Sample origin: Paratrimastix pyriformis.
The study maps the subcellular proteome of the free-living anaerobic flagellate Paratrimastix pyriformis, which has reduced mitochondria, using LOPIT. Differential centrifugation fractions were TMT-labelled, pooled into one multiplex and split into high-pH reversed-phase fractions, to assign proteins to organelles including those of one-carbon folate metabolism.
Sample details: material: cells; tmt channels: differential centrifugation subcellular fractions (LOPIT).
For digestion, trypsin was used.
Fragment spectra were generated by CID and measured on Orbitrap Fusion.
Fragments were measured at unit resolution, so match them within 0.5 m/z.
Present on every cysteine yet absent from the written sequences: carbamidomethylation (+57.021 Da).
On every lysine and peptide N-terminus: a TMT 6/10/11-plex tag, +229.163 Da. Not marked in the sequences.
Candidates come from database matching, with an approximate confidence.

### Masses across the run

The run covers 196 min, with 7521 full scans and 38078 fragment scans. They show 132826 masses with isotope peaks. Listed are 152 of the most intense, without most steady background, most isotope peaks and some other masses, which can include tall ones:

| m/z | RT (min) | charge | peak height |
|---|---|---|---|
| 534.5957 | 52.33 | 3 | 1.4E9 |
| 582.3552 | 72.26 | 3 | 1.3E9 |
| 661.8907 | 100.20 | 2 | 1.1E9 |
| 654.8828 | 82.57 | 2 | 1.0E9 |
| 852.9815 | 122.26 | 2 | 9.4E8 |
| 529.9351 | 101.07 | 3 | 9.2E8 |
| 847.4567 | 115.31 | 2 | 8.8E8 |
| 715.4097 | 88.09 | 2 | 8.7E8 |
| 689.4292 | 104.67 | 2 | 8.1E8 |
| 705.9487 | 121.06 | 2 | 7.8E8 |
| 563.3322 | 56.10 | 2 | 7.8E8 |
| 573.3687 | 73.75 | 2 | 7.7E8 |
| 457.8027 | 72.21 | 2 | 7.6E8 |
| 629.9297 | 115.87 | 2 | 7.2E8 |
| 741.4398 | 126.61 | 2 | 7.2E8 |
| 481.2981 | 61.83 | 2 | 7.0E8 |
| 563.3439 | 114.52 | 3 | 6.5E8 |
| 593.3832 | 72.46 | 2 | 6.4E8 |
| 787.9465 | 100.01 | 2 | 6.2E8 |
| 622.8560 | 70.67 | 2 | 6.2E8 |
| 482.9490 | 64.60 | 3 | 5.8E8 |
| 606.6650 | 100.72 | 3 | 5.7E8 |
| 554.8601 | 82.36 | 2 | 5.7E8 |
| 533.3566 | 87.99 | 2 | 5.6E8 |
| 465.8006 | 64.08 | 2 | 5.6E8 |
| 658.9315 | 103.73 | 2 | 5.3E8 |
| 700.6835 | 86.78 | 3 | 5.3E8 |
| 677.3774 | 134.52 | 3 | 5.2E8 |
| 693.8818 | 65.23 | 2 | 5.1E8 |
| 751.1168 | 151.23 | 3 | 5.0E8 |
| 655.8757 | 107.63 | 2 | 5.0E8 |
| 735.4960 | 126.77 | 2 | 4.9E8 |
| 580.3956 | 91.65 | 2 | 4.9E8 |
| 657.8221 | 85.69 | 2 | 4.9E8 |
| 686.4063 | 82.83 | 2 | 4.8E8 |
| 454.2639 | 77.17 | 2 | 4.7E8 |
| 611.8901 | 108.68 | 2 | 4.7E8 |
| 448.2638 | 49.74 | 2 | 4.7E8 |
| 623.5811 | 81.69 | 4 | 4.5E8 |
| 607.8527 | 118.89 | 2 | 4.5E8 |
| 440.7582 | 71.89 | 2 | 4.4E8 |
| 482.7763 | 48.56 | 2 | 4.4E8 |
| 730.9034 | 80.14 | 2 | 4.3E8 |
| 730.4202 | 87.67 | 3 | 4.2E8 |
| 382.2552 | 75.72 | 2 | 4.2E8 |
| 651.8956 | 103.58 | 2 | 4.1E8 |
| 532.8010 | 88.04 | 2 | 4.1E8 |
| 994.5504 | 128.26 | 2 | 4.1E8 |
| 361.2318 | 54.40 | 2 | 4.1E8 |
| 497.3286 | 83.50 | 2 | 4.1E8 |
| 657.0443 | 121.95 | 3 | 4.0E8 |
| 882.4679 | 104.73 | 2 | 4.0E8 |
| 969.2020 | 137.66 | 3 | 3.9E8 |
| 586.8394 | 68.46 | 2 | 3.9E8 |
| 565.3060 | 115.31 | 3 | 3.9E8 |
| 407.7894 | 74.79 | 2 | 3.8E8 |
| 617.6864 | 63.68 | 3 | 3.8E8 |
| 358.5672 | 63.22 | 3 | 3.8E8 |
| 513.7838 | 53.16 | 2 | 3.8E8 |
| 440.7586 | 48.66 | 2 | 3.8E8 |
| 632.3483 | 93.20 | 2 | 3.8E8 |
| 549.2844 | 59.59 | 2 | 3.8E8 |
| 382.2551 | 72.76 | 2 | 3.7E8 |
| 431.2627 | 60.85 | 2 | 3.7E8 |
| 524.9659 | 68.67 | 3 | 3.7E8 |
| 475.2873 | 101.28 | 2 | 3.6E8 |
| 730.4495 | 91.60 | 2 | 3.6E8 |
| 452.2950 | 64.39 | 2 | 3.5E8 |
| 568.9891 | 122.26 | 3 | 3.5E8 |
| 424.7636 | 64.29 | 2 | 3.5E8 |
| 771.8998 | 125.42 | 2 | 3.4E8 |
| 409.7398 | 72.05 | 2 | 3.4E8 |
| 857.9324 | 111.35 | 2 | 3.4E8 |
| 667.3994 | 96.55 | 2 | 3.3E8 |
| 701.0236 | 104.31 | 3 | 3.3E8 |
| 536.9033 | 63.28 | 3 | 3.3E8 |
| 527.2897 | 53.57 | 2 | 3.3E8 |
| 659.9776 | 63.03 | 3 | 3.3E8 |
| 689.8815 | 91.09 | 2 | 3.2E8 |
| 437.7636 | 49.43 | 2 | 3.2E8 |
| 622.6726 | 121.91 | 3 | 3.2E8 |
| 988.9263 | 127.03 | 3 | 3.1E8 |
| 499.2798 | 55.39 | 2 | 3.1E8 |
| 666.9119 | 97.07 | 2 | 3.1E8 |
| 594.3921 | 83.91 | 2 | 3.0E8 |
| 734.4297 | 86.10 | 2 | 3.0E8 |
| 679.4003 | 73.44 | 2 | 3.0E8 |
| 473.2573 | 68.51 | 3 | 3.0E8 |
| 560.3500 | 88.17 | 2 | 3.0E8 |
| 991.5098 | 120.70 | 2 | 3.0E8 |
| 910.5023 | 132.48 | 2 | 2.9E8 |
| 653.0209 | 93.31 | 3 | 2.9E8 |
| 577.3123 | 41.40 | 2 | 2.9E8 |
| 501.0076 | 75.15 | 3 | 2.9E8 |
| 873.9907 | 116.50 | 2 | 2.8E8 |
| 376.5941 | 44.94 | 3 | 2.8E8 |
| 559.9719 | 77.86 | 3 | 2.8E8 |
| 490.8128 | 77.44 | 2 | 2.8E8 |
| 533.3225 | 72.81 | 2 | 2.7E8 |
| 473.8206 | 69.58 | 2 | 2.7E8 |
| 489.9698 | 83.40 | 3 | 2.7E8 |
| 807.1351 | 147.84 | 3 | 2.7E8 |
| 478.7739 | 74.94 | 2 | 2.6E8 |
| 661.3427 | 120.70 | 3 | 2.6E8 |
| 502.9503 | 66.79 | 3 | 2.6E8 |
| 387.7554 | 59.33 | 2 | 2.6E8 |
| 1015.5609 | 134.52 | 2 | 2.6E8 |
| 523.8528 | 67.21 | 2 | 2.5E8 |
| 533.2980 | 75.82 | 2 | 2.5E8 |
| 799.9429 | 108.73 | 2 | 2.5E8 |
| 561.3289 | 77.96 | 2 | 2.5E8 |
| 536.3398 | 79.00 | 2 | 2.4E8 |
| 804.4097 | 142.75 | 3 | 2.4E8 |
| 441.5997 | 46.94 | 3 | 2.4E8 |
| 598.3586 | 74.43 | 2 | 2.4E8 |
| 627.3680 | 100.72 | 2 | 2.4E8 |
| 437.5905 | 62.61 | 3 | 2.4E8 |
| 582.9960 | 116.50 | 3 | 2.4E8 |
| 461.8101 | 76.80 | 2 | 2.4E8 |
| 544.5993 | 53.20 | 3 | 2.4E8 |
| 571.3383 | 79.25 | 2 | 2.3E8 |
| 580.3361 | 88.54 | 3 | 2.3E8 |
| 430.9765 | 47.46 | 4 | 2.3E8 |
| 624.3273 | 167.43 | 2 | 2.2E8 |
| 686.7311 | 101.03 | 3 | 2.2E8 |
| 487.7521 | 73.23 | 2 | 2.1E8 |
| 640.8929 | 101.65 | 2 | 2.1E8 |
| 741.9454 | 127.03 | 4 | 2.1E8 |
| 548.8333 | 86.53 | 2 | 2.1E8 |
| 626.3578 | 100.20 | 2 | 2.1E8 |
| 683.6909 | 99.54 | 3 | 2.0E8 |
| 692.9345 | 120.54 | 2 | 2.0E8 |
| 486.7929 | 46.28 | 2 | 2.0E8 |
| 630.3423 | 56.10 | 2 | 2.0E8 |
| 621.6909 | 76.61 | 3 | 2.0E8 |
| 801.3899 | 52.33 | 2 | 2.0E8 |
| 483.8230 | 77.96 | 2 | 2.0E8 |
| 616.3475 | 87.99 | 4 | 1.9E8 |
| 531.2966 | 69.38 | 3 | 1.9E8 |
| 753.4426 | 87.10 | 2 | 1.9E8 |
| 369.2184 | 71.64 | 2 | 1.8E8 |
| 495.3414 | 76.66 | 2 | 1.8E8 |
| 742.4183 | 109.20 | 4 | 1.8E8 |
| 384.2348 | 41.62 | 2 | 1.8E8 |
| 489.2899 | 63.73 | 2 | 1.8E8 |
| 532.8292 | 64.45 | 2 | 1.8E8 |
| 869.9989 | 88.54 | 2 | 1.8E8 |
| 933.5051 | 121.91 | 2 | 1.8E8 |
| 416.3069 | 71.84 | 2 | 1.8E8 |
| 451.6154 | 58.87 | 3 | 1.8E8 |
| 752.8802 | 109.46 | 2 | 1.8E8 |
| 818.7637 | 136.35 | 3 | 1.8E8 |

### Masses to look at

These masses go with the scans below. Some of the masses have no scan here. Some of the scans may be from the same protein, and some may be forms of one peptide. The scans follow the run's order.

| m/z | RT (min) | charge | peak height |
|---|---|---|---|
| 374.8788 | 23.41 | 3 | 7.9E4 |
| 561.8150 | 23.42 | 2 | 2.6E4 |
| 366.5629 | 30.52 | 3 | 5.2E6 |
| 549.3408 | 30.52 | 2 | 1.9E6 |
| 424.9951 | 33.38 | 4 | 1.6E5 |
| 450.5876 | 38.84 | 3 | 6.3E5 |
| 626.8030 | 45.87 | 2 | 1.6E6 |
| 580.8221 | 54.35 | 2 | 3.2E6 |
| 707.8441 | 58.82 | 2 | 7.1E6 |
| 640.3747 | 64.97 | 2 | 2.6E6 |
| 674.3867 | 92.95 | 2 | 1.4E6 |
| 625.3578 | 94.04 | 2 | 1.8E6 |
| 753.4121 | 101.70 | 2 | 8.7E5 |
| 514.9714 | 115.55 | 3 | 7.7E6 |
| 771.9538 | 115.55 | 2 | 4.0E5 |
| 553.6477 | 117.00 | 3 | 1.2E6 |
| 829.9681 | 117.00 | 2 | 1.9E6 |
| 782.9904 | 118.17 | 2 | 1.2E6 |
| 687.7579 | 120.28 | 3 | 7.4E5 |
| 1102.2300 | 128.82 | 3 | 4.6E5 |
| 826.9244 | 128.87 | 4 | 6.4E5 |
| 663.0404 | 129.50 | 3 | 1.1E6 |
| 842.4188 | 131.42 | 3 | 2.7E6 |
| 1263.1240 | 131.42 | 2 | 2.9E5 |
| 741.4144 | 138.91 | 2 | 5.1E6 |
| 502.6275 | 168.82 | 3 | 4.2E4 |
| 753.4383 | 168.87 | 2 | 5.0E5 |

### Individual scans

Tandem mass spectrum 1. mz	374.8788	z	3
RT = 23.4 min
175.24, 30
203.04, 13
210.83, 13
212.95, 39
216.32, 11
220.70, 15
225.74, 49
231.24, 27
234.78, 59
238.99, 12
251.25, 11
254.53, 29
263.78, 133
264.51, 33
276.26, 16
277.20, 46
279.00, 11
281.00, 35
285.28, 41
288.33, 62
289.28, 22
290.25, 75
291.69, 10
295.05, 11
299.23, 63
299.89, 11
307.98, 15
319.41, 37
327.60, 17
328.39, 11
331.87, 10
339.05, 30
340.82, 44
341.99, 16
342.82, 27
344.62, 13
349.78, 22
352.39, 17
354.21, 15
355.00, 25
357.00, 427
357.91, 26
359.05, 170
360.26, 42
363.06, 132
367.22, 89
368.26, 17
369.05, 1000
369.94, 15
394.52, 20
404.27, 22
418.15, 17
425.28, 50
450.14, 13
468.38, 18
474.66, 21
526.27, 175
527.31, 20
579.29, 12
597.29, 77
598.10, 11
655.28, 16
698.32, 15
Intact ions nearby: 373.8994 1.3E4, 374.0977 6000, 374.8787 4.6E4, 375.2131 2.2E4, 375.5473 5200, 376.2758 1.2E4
Best candidate: HTETHIR
Est. probability: 0.99
From: Fructose-1-phosphate kinase (PAPYR_2882, A0ABQ8UNA9)
Fragment assignments:
175.24  y1
288.33  y2
425.28  y3
526.27  y4
263.78  y4²⁺
367.22  b1
597.29  b3
349.78  b4²⁺
369.05  precursor-H2O³⁺
368.26  b1 iso1
527.31  y4 iso1
598.10  b3 iso1

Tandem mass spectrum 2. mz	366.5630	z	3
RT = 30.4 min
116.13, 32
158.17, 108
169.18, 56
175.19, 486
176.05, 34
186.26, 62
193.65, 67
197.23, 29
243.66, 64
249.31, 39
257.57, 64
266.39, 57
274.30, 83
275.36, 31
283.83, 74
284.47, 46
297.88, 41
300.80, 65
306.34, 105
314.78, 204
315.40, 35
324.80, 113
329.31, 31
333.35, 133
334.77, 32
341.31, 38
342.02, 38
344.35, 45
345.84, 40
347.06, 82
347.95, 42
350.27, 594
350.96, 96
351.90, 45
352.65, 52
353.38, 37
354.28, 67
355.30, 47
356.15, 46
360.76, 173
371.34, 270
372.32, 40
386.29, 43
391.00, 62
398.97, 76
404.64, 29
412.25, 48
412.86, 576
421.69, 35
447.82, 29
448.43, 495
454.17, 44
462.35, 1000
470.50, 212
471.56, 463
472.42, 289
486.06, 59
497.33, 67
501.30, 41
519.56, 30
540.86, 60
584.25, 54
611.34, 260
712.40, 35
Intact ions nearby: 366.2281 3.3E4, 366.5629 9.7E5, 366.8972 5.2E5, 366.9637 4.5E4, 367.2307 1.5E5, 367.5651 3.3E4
Best candidate: RQNVPVR
Est. probability: 0.99
From: Ribosome biogenesis protein RLP24 (PAPYR_8883, A0ABQ8UCE0)
Fragment assignments:
175.19  y1
274.30  y2
371.34  y3
470.50  y4
712.40  y6
386.29  b1
314.78  b3²⁺
412.86  b5²⁺
462.35  b6²⁺
158.17  y1-NH3
611.34  b3-NH3
360.76  precursor-H2O³⁺
372.32  y3 iso1

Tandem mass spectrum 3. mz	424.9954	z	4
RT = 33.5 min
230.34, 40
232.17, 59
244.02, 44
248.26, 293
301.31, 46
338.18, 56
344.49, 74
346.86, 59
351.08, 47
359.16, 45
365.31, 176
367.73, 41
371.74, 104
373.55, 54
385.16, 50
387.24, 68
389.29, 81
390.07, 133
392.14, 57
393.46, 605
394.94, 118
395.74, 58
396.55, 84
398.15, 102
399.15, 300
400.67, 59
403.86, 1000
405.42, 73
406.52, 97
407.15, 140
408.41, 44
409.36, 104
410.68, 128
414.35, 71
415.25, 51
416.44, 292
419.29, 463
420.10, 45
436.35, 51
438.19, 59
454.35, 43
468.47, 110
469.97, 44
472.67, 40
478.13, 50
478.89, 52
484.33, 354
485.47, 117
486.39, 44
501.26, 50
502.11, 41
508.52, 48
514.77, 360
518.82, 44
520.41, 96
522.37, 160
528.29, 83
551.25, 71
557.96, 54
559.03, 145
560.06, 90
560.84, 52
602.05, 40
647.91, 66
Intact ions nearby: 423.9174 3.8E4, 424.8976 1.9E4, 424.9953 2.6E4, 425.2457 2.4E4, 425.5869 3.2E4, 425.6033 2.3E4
Best candidate: unassigned

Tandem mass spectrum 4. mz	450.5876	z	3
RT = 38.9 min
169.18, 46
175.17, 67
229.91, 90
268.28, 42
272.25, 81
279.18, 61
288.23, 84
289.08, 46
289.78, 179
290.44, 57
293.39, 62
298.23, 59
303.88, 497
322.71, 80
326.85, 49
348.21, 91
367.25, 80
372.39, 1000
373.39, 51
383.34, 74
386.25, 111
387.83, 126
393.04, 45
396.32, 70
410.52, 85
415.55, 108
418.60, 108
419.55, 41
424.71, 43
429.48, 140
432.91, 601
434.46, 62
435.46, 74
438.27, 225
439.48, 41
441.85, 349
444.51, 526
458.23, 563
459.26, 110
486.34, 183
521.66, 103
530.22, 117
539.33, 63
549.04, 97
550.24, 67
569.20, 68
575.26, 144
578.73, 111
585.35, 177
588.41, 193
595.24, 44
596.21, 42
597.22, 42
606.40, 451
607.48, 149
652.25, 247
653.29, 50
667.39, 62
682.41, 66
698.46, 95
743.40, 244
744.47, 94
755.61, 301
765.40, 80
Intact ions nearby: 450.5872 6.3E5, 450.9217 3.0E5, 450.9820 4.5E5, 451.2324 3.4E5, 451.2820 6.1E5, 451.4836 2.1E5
Best candidate: QQVLGHPGER
Est. probability: 0.85
Could also be: something else (0.15)
From: Uncharacterized protein (PAPYR_10339, A0ABQ8UDB9)
Fragment assignments:
175.17  y1
303.88  y2
458.23  y4
229.91  y4²⁺
595.24  y5
298.23  y5²⁺
652.25  y6
326.85  y6²⁺
765.40  y7
383.34  y7²⁺
432.91  y8²⁺
486.34  b2
585.35  b3
698.46  b4
755.61  b5
588.41  b9²⁺
444.51  precursor-H2O³⁺
459.26  y4 iso1
653.29  y6 iso1

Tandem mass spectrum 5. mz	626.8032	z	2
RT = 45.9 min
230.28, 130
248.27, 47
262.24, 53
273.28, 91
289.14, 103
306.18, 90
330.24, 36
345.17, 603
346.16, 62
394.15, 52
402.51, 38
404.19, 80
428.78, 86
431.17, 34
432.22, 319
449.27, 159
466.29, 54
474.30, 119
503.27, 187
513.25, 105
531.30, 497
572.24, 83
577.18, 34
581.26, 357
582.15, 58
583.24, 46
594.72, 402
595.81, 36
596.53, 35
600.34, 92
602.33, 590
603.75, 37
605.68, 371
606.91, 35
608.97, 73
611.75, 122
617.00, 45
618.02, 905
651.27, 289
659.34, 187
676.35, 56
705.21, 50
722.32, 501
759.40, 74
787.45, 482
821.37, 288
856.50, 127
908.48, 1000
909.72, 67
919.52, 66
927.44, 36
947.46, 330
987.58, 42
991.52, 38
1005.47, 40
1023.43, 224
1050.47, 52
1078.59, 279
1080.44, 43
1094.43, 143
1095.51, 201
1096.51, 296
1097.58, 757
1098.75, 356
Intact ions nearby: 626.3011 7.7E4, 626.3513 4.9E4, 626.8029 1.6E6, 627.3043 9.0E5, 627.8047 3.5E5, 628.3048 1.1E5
Best candidate: DSVAGQCMR
Est. probability: 0.99
From: COMM domain-containing protein 5 (PAPYR_156, A0ABQ8UWU2)
Fragment assignments:
306.18  y2
466.29  y3
651.27  y5
722.32  y6
821.37  y7
908.48  y8
345.17  b1
432.22  b2
531.30  b3
602.33  b4
659.34  b5
787.45  b6
947.46  b7
1078.59  b8
289.14  y2-NH3
577.18  y4-NH3
705.21  y6-NH3
513.25  b3-H2O
404.19  a2
503.27  a3
759.40  a6
919.52  a7
1050.47  a8
618.02  precursor-H2O²⁺

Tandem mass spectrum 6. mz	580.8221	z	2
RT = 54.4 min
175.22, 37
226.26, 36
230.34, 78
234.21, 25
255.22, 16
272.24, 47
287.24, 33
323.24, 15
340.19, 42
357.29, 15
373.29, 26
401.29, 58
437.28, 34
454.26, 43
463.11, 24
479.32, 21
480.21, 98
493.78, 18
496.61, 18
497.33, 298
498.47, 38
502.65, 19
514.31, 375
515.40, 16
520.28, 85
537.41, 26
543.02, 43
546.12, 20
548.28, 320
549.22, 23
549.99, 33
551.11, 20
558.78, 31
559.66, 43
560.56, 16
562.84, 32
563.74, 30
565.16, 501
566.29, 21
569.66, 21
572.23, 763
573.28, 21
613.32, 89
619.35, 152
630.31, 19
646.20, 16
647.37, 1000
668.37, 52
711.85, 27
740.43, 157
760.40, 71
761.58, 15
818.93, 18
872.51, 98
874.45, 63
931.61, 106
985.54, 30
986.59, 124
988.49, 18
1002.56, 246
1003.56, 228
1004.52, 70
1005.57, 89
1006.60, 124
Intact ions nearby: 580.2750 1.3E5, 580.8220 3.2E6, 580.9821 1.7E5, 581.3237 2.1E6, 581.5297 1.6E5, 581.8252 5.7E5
Best candidate: GNFVPQNR
Est. probability: 0.99
From: UDP-N-acetylglucosamine--dolichyl-phosphate N-acetylglucosaminephosphotransferase (PAPYR_813, A0ABQ8UUJ2)
Fragment assignments:
175.22  y1
514.31  y4
613.32  y5
760.40  y6
874.45  y7
287.24  b1
401.29  b2
548.28  b3
647.37  b4
872.51  b6
986.59  b7
497.33  y4-NH3
630.31  b4-NH3
373.29  a2
520.28  a3
619.35  a4
572.23  precursor-H2O²⁺
498.47  y4-NH3 iso1
515.40  y4 iso1
549.22  b3 iso1
761.58  y6 iso1

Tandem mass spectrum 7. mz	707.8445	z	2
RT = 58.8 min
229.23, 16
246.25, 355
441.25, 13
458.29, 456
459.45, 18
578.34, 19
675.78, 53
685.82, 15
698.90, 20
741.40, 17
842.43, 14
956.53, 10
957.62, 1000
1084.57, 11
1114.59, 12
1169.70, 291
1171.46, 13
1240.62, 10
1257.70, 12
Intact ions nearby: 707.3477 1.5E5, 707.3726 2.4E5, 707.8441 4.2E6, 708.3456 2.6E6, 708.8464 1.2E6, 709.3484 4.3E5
Best candidate: AGGYYTDPDAR
Est. probability: 0.99
From: Uncharacterized protein (PAPYR_8306, A0ABQ8UAZ4)
Fragment assignments:
246.25  y2
458.29  y4
578.34  b4
741.40  b5
842.43  b6
957.62  b7
1169.70  b9
1240.62  b10
698.90  precursor-H2O²⁺
459.45  y4 iso1

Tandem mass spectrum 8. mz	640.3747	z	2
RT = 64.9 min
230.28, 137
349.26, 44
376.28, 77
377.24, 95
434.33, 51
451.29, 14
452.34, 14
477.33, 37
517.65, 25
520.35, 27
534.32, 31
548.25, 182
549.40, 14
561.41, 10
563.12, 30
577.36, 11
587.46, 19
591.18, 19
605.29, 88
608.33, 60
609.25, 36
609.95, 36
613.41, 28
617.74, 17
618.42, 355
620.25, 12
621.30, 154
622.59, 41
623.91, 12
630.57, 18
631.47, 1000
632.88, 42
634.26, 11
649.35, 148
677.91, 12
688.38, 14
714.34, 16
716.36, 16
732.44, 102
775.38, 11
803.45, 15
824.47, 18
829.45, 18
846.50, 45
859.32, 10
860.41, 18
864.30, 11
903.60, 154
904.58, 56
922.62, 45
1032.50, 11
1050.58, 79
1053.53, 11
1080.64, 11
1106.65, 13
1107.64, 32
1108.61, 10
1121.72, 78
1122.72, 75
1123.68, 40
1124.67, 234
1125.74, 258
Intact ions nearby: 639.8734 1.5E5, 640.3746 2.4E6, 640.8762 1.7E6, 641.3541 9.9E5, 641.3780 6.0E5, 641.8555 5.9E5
Best candidate: FGNTPGTK
Est. probability: 0.99
From: Nitric oxide reductase (PAPYR_1392, A0ABQ8USU3)
Fragment assignments:
376.28  y1
477.33  y2
534.32  y3
732.44  y5
846.50  y6
903.60  y7
377.24  b1
434.33  b2
548.25  b3
649.35  b4
803.45  b6
613.41  y4-H2O
349.26  a1
520.35  a3
621.30  a4
549.40  b3 iso1

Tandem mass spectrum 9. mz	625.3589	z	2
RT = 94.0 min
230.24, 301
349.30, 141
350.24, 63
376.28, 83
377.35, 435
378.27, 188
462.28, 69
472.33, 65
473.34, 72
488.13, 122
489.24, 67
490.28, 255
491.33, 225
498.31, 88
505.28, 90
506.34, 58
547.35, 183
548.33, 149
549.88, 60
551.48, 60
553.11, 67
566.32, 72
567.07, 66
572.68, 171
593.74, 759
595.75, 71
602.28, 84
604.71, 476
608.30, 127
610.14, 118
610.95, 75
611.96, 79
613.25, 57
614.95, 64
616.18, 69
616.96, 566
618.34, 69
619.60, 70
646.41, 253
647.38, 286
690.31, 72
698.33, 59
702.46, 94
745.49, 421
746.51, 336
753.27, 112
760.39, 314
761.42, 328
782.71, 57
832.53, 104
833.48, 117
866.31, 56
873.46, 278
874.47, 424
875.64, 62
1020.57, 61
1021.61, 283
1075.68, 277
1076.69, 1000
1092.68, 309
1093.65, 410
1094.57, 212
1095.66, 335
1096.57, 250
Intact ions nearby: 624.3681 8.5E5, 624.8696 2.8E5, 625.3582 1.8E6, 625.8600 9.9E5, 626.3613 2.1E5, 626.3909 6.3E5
Best candidate: FLGVVSQDR
Est. probability: 0.99
From: Vacuolar protein 8 (PAPYR_4553, A0ABQ8UMI9)
Fragment assignments:
505.28  y4
760.39  y7
873.46  y8
377.35  b1
490.28  b2
547.35  b3
646.41  b4
745.49  b5
832.53  b6
1075.68  b8
488.13  y4-NH3
472.33  b2-H2O
473.34  b2-NH3
349.30  a1
462.28  a2
618.34  a4

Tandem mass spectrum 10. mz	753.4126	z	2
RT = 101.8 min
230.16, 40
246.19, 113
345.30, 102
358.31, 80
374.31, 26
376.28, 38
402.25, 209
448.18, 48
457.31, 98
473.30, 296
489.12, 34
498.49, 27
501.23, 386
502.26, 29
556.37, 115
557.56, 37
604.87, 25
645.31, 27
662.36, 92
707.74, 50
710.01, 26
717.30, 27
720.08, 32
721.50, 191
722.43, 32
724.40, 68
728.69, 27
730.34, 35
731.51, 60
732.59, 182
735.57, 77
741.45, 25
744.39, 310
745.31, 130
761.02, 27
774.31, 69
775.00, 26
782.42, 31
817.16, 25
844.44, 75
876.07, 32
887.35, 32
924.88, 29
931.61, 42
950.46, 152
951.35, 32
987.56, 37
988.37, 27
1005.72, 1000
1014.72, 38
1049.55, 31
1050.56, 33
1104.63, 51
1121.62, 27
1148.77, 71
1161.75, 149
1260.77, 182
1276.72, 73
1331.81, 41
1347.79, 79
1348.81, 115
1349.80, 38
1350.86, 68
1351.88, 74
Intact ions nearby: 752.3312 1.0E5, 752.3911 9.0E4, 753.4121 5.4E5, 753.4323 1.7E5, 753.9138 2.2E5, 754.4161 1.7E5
Best candidate: DGVPFVSTVEAR
Est. probability: 0.98
From: folate gamma-glutamyl hydrolase (PAPYR_7443, A0ABQ8UD24)
Fragment assignments:
246.19  y2
662.36  y6
1005.72  y9
1104.63  y10
1161.75  y11
345.30  b1
402.25  b2
501.23  b3
844.44  b6
931.61  b7
1260.77  b10
1331.81  b11
358.31  y3-NH3
457.31  y4-NH3
645.31  y6-NH3
987.56  y9-H2O
1014.72  b8-H2O
374.31  a2
473.30  a3
717.30  a5
744.39  precursor-H2O²⁺
502.26  b3 iso1
988.37  y9-H2O iso1

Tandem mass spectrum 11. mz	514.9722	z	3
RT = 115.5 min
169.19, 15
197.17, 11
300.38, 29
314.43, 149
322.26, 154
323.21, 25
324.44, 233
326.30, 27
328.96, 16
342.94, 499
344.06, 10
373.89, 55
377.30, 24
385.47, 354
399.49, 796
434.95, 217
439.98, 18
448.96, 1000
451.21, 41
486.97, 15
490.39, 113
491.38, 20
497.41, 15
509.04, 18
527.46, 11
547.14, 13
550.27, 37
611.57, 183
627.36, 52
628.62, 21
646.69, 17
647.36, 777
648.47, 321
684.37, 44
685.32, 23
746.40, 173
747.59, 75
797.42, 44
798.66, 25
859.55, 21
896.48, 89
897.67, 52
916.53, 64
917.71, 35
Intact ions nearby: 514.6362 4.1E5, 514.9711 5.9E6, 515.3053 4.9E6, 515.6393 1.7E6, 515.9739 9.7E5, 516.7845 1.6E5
Best candidate: FLHGIVPVEFR
Est. probability: 0.99
From: UDP-N-acetylglucosamine--dolichyl-phosphate N-acetylglucosaminephosphotransferase (PAPYR_813, A0ABQ8UUJ2)
Fragment assignments:
322.26  y2
451.21  y3
550.27  y4
647.36  y5
324.44  y5²⁺
746.40  y6
373.89  y6²⁺
859.55  y7
916.53  y8
377.30  b1
490.39  b2
627.36  b3
314.43  b3²⁺
684.37  b4
342.94  b4²⁺
797.42  b5
399.49  b5²⁺
896.48  b6
448.96  b6²⁺
611.57  b9²⁺
491.38  b2 iso1
648.47  y5 iso1
685.32  b4 iso1
747.59  y6 iso1
897.67  b6 iso1
917.71  y8 iso1

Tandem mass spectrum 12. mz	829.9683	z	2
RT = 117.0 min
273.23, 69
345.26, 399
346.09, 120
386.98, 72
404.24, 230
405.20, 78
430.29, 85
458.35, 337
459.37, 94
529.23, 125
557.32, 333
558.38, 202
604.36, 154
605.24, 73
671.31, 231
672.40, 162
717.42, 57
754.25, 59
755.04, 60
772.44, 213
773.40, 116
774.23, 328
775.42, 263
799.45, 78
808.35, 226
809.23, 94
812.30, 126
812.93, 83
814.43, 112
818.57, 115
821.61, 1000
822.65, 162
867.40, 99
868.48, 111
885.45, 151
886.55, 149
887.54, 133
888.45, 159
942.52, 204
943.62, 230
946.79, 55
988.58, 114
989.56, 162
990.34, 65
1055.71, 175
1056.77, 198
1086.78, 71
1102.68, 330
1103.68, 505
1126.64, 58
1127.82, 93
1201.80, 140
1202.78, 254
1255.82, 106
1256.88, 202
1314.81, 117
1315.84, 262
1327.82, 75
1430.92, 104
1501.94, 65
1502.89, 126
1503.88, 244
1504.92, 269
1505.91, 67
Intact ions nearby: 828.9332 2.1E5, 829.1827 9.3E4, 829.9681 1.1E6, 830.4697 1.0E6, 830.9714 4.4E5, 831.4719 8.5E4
Best candidate: DLVNTLGIAEAASR
Est. probability: 0.99
From: Fructose-1-phosphate kinase (PAPYR_2882, A0ABQ8UNA9)
Fragment assignments:
404.24  y4
604.36  y6
717.42  y7
774.23  y8
988.58  y10
1102.68  y11
1201.80  y12
1314.81  y13
345.26  b1
458.35  b2
557.32  b3
671.31  b4
772.44  b5
885.45  b6
942.52  b7
1055.71  b8
1126.64  b9
1255.82  b10
754.25  b5-H2O
867.40  b6-H2O
868.48  b6-NH3
430.29  a2
529.23  a3
405.20  y4 iso1
459.37  b2 iso1
605.24  y6 iso1
773.40  b5 iso1

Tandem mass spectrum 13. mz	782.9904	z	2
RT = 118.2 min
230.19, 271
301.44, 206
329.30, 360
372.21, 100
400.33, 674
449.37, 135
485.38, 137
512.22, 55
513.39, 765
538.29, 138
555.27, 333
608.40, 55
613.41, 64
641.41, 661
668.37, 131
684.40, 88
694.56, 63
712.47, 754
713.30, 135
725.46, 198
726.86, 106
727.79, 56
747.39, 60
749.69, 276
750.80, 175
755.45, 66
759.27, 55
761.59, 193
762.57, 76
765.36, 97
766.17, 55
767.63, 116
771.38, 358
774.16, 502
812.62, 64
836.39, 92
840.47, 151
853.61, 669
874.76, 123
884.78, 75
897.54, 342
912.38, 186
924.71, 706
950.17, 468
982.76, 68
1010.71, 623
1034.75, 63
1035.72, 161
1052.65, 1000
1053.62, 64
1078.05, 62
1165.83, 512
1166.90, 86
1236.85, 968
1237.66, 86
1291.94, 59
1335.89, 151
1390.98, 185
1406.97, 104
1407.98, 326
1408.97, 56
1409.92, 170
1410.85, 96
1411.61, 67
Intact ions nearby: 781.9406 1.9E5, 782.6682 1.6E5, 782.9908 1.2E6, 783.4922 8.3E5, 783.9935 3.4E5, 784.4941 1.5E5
Best candidate: VAIQAAGGLPALVR
Est. probability: 0.99
From: Vacuolar protein 8 (PAPYR_4553, A0ABQ8UMI9)
Fragment assignments:
555.27  y5
668.37  y6
725.46  y7
853.61  y9
924.71  y10
1052.65  y11
1165.83  y12
1236.85  y13
329.30  b1
400.33  b2
513.39  b3
641.41  b4
712.47  b5
840.47  b7
897.54  b8
1010.71  b9
1291.94  b12
1390.98  b13
538.29  y5-NH3
1034.75  y11-H2O
1035.72  y11-NH3
694.56  b5-H2O
301.44  a1
372.21  a2
485.38  a3
613.41  a4
755.45  a6
812.62  a7
982.76  a9
774.16  precursor-H2O²⁺
713.30  b5 iso1
1053.62  y11 iso1
1166.90  y12 iso1
1237.66  y13 iso1

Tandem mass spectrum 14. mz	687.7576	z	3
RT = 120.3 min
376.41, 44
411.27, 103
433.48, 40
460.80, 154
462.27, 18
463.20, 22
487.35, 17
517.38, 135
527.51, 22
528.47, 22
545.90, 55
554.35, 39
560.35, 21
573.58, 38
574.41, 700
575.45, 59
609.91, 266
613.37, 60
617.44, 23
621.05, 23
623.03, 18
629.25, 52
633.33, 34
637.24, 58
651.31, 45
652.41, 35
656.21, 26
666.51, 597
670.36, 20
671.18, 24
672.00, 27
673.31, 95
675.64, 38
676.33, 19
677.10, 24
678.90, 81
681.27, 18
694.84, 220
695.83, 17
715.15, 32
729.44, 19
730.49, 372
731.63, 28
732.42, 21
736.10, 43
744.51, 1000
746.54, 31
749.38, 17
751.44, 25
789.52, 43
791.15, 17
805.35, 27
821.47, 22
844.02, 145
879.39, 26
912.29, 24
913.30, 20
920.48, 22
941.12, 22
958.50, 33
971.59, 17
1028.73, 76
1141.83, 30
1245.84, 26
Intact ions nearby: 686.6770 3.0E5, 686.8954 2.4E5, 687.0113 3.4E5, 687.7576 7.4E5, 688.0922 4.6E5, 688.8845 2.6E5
Best candidate: AVNVAHVLGQLGVPTK
Est. probability: 0.99
From: Fructose-1-phosphate kinase (PAPYR_2882, A0ABQ8UNA9)
Fragment assignments:
376.41  y1
574.41  y3
673.31  y4
730.49  y5
1028.73  y8
1141.83  y9
621.05  y10²⁺
613.37  b4
821.47  b6
411.27  b6²⁺
920.48  b7
460.80  b7²⁺
517.38  b8²⁺
545.90  b9²⁺
609.91  b10²⁺
666.51  b11²⁺
694.84  b12²⁺
744.51  b13²⁺
575.45  y3 iso1
731.63  y5 iso1

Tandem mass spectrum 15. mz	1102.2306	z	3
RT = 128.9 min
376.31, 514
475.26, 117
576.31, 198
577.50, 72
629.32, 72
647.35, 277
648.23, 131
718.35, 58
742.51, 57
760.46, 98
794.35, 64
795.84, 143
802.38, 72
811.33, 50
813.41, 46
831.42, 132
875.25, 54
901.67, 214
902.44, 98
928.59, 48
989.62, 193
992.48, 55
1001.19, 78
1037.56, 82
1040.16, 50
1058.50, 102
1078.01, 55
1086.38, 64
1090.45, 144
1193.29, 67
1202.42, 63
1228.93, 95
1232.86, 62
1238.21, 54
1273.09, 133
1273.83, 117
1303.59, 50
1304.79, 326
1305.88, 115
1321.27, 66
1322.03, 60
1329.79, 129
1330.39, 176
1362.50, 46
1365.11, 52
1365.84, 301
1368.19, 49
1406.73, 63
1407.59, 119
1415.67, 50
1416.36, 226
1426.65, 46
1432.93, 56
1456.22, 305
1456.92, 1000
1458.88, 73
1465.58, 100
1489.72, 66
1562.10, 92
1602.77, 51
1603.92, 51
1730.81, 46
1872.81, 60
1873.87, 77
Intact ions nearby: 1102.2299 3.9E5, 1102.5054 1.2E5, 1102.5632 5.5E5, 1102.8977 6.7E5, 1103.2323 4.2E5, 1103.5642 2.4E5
Best candidate: CQEAGDVDSLGQLQAAEAQDSAALATVK
Est. probability: 0.99
From: Uncharacterized protein (PAPYR_7294, A0ABQ8UDC2)
Fragment assignments:
376.31  y1
475.26  y2
576.31  y3
760.46  y5
831.42  y6
989.62  y8
1303.59  y11
1432.93  y12
1001.19  y18²⁺
718.35  b4
1304.79  b10
1489.72  b12
1602.77  b13
1730.81  b14
901.67  b15²⁺
1872.81  b16
1273.09  b23²⁺
1365.11  b25²⁺
1465.58  b27²⁺
742.51  y5-H2O
813.41  y6-H2O
1086.38  b8-H2O
1406.73  b26-H2O²⁺
1456.22  b27-H2O²⁺
647.35  y4 or b3
1228.93  b22-H2O²⁺ or b22-NH3²⁺
1329.79  y25²⁺ or b24²⁺
577.50  y3 iso1
1305.88  b10 iso1
1603.92  b13 iso1
1873.87  b16 iso1

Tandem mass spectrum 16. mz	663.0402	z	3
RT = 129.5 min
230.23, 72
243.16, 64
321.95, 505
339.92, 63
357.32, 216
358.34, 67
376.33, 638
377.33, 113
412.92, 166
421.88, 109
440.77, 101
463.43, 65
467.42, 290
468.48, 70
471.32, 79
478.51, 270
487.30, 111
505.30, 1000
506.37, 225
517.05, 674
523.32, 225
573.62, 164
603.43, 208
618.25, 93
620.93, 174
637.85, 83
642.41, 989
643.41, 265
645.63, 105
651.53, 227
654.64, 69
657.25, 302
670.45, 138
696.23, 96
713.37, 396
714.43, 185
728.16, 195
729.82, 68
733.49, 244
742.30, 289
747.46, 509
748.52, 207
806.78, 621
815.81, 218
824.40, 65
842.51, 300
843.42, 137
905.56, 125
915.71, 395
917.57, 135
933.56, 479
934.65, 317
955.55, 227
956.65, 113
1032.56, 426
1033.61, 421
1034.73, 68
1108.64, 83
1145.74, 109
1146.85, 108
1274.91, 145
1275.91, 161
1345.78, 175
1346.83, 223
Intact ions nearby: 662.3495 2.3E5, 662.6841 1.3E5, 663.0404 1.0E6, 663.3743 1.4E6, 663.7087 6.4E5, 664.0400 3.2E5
Best candidate: QLFEWVLEAHEK
Est. probability: 0.99
From: folate gamma-glutamyl hydrolase (PAPYR_7443, A0ABQ8UD24)
Fragment assignments:
376.33  y1
505.30  y2
642.41  y3
321.95  y3²⁺
713.37  y4
357.32  y4²⁺
842.51  y5
421.88  y5²⁺
955.55  y6
478.51  y6²⁺
620.93  y8²⁺
815.81  y11²⁺
471.32  b2
747.46  b4
933.56  b5
467.42  b5²⁺
1032.56  b6
517.05  b6²⁺
1145.74  b7
573.62  b7²⁺
637.85  b8²⁺
1345.78  b9
742.30  b10²⁺
806.78  b11²⁺
487.30  y2-H2O
824.40  y5-H2O
905.56  a5
657.25  precursor-H2O³⁺
377.33  y1 iso1
506.37  y2 iso1
643.41  y3 iso1
714.43  y4 iso1
748.52  b4 iso1
843.42  y5 iso1
934.65  b5 iso1
956.65  y6 iso1

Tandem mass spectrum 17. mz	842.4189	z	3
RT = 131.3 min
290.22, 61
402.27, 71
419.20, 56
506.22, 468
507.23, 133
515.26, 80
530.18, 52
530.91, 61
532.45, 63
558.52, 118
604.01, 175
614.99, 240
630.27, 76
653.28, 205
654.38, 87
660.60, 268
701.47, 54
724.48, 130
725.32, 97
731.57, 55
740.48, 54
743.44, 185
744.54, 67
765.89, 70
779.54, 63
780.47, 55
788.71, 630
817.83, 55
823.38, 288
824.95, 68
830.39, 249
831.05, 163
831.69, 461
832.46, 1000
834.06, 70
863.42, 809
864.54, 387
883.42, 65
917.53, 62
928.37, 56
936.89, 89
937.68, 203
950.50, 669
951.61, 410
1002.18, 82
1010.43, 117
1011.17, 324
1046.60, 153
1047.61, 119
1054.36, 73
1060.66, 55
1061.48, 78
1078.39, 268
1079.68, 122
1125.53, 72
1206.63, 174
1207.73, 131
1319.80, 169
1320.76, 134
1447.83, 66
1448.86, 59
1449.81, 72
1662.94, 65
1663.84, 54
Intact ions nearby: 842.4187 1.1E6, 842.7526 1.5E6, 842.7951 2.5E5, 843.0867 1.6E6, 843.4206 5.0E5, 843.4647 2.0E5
Best candidate: ATLDLSSECLQQSPLFSEDR
Est. probability: 0.99
From: COMM domain-containing protein 5 (PAPYR_156, A0ABQ8UWU2)
Fragment assignments:
290.22  y2
419.20  y3
506.22  y4
653.28  y5
863.42  y7
950.50  y8
1078.39  y9
604.01  y10²⁺
740.48  y12²⁺
402.27  b2
515.26  b3
630.27  b4
743.44  b5
830.39  b6
917.53  b7
1046.60  b8
1447.83  b11
724.48  b11²⁺
788.71  b12²⁺
1662.94  b13
831.69  b13²⁺
936.89  b15²⁺
1010.43  b16²⁺
1060.66  y9-H2O
1061.48  y9-NH3
731.57  y12-H2O²⁺
779.54  b12-H2O²⁺
660.60  y11²⁺ or b10²⁺
823.38  b13-H2O²⁺ or b13-NH3²⁺
1206.63  y10 or b9
1319.80  y11 or b10
507.23  y4 iso1
654.38  y5 iso1
744.54  b5 iso1
864.54  y7 iso1
951.61  y8 iso1
1047.61  b8 iso1
1448.86  b11 iso1
1663.84  b13 iso1

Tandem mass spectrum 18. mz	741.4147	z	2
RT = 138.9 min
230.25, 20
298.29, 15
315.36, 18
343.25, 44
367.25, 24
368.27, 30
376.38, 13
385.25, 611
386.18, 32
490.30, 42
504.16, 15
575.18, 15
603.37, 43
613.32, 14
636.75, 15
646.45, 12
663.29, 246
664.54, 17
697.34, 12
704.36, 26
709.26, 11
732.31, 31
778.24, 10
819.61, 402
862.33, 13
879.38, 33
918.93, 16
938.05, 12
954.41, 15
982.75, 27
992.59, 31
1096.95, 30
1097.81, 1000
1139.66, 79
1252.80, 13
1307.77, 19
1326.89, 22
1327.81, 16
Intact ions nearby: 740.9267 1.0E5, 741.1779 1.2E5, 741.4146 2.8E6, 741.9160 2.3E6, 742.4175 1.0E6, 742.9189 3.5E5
Best candidate: LFLTDYDPLR
Est. probability: 0.99
From: Nitric oxide reductase (PAPYR_1392, A0ABQ8USU3)
Fragment assignments:
385.25  y3
663.29  y5
879.38  y7
992.59  y8
1139.66  y9
343.25  b1
490.30  b2
603.37  b3
704.36  b4
819.61  b5
982.75  b6
1097.81  b7
367.25  y3-H2O
368.27  y3-NH3
732.31  precursor-H2O²⁺
386.18  y3 iso1

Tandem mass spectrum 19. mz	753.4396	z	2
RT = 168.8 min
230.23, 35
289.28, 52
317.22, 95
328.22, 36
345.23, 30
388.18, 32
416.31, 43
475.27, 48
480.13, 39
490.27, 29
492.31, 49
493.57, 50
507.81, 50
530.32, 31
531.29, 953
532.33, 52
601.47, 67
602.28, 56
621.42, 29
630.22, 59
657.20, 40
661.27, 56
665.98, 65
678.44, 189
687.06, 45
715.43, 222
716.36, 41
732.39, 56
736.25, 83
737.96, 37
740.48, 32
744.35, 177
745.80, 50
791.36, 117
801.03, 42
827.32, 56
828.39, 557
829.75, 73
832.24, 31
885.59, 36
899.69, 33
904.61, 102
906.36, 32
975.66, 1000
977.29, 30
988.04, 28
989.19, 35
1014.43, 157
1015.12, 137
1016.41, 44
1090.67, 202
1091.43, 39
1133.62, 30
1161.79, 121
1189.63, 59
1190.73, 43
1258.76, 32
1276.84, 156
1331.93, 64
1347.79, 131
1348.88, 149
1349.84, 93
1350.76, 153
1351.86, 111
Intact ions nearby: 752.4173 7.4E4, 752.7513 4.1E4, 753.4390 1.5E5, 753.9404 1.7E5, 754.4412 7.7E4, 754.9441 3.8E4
Best candidate: SVDALLWFLGR
Est. probability: 0.99
From: Vacuolar protein 8 (PAPYR_4553, A0ABQ8UMI9)
Fragment assignments:
345.23  y3
492.31  y4
678.44  y5
791.36  y6
904.61  y7
975.66  y8
1090.67  y9
1189.63  y10
317.22  b1
416.31  b2
531.29  b3
715.43  b5
828.39  b6
1014.43  b7
1161.79  b8
1331.93  b10
328.22  y3-NH3
475.27  y4-NH3
661.27  y5-NH3
289.28  a1
388.18  a2
744.35  precursor-H2O²⁺
532.33  b3 iso1
716.36  b5 iso1
1190.73  y10 iso1

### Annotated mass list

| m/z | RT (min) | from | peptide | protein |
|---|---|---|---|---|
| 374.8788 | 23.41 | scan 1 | HTETHIR | Fructose-1-phosphate kinase (A0ABQ8UNA9) |
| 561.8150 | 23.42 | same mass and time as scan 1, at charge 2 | HTETHIR | Fructose-1-phosphate kinase (A0ABQ8UNA9) |
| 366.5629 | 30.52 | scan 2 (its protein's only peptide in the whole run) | RQNVPVR | Ribosome biogenesis protein RLP24 (A0ABQ8UCE0) (rests on one peptide) |
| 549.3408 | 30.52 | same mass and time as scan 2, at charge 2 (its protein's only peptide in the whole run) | RQNVPVR | Ribosome biogenesis protein RLP24 (A0ABQ8UCE0) (rests on one peptide) |
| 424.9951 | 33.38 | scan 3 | unlabelled | - |
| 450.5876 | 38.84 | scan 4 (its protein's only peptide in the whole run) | QQVLGHPGER | Uncharacterized protein (A0ABQ8UDB9) (rests on one peptide) |
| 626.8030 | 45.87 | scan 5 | DSVAGQCMR | COMM domain-containing protein 5 (A0ABQ8UWU2) |
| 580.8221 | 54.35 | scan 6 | GNFVPQNR | UDP-N-acetylglucosamine--dolichyl-phosphate N-acetylglucosaminephosphotransferase (A0ABQ8UUJ2) |
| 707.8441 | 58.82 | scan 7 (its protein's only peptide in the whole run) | AGGYYTDPDAR | Uncharacterized protein (A0ABQ8UAZ4) (rests on one peptide) |
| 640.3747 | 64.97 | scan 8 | FGNTPGTK | Nitric oxide reductase (A0ABQ8USU3) |
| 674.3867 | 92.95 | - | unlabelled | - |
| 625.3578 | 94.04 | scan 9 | FLGVVSQDR | Vacuolar protein 8 (A0ABQ8UMI9) |
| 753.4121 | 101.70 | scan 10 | DGVPFVSTVEAR | folate gamma-glutamyl hydrolase (A0ABQ8UD24) |
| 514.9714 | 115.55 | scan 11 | FLHGIVPVEFR | UDP-N-acetylglucosamine--dolichyl-phosphate N-acetylglucosaminephosphotransferase (A0ABQ8UUJ2) |
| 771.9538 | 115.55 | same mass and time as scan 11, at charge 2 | FLHGIVPVEFR | UDP-N-acetylglucosamine--dolichyl-phosphate N-acetylglucosaminephosphotransferase (A0ABQ8UUJ2) |
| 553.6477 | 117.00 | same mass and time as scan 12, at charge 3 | DLVNTLGIAEAASR | Fructose-1-phosphate kinase (A0ABQ8UNA9) |
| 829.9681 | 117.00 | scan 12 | DLVNTLGIAEAASR | Fructose-1-phosphate kinase (A0ABQ8UNA9) |
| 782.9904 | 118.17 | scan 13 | VAIQAAGGLPALVR | Vacuolar protein 8 (A0ABQ8UMI9) |
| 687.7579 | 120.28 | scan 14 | AVNVAHVLGQLGVPTK | Fructose-1-phosphate kinase (A0ABQ8UNA9) |
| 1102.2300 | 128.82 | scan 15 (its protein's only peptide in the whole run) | CQEAGDVDSLGQLQAAEAQDSAALATVK | Uncharacterized protein (A0ABQ8UDC2) (rests on one peptide) |
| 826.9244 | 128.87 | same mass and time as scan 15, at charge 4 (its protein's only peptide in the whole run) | CQEAGDVDSLGQLQAAEAQDSAALATVK | Uncharacterized protein (A0ABQ8UDC2) (rests on one peptide) |
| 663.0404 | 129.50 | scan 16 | QLFEWVLEAHEK | folate gamma-glutamyl hydrolase (A0ABQ8UD24) |
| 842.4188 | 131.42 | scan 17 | ATLDLSSECLQQSPLFSEDR | COMM domain-containing protein 5 (A0ABQ8UWU2) |
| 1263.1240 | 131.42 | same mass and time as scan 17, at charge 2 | ATLDLSSECLQQSPLFSEDR | COMM domain-containing protein 5 (A0ABQ8UWU2) |
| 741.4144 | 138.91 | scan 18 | LFLTDYDPLR | Nitric oxide reductase (A0ABQ8USU3) |
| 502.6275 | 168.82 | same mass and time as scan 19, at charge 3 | SVDALLWFLGR | Vacuolar protein 8 (A0ABQ8UMI9) |
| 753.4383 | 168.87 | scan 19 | SVDALLWFLGR | Vacuolar protein 8 (A0ABQ8UMI9) |

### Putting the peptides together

- Scans 1, 12 and 14: 3 peptides of Fructose-1-phosphate kinase (PAPYR_2882, A0ABQ8UNA9). These scans cover residues 42-57, 101-107 and 198-211 of its 797 residues.
- Scans 5 and 17: 2 peptides of COMM domain-containing protein 5 (PAPYR_156, A0ABQ8UWU2). These scans cover residues 40-59 and 141-149 of its 226 residues.
- Scans 6 and 11: 2 peptides of UDP-N-acetylglucosamine--dolichyl-phosphate N-acetylglucosaminephosphotransferase (PAPYR_813, A0ABQ8UUJ2). These scans cover residues 217-224 and 301-311 of its 3148 residues.
- Scans 8 and 18: 2 peptides of Nitric oxide reductase (PAPYR_1392, A0ABQ8USU3). These scans cover residues 136-153 of its 833 residues.
- Scans 9, 13 and 19: 3 peptides of Vacuolar protein 8 (PAPYR_4553, A0ABQ8UMI9). These scans cover residues 226-236, 252-260 and 615-628 of its 940 residues.
- Scans 10 and 16: 2 peptides of folate gamma-glutamyl hydrolase (PAPYR_7443, A0ABQ8UD24). These scans cover residues 130-141 and 250-261 of its 346 residues.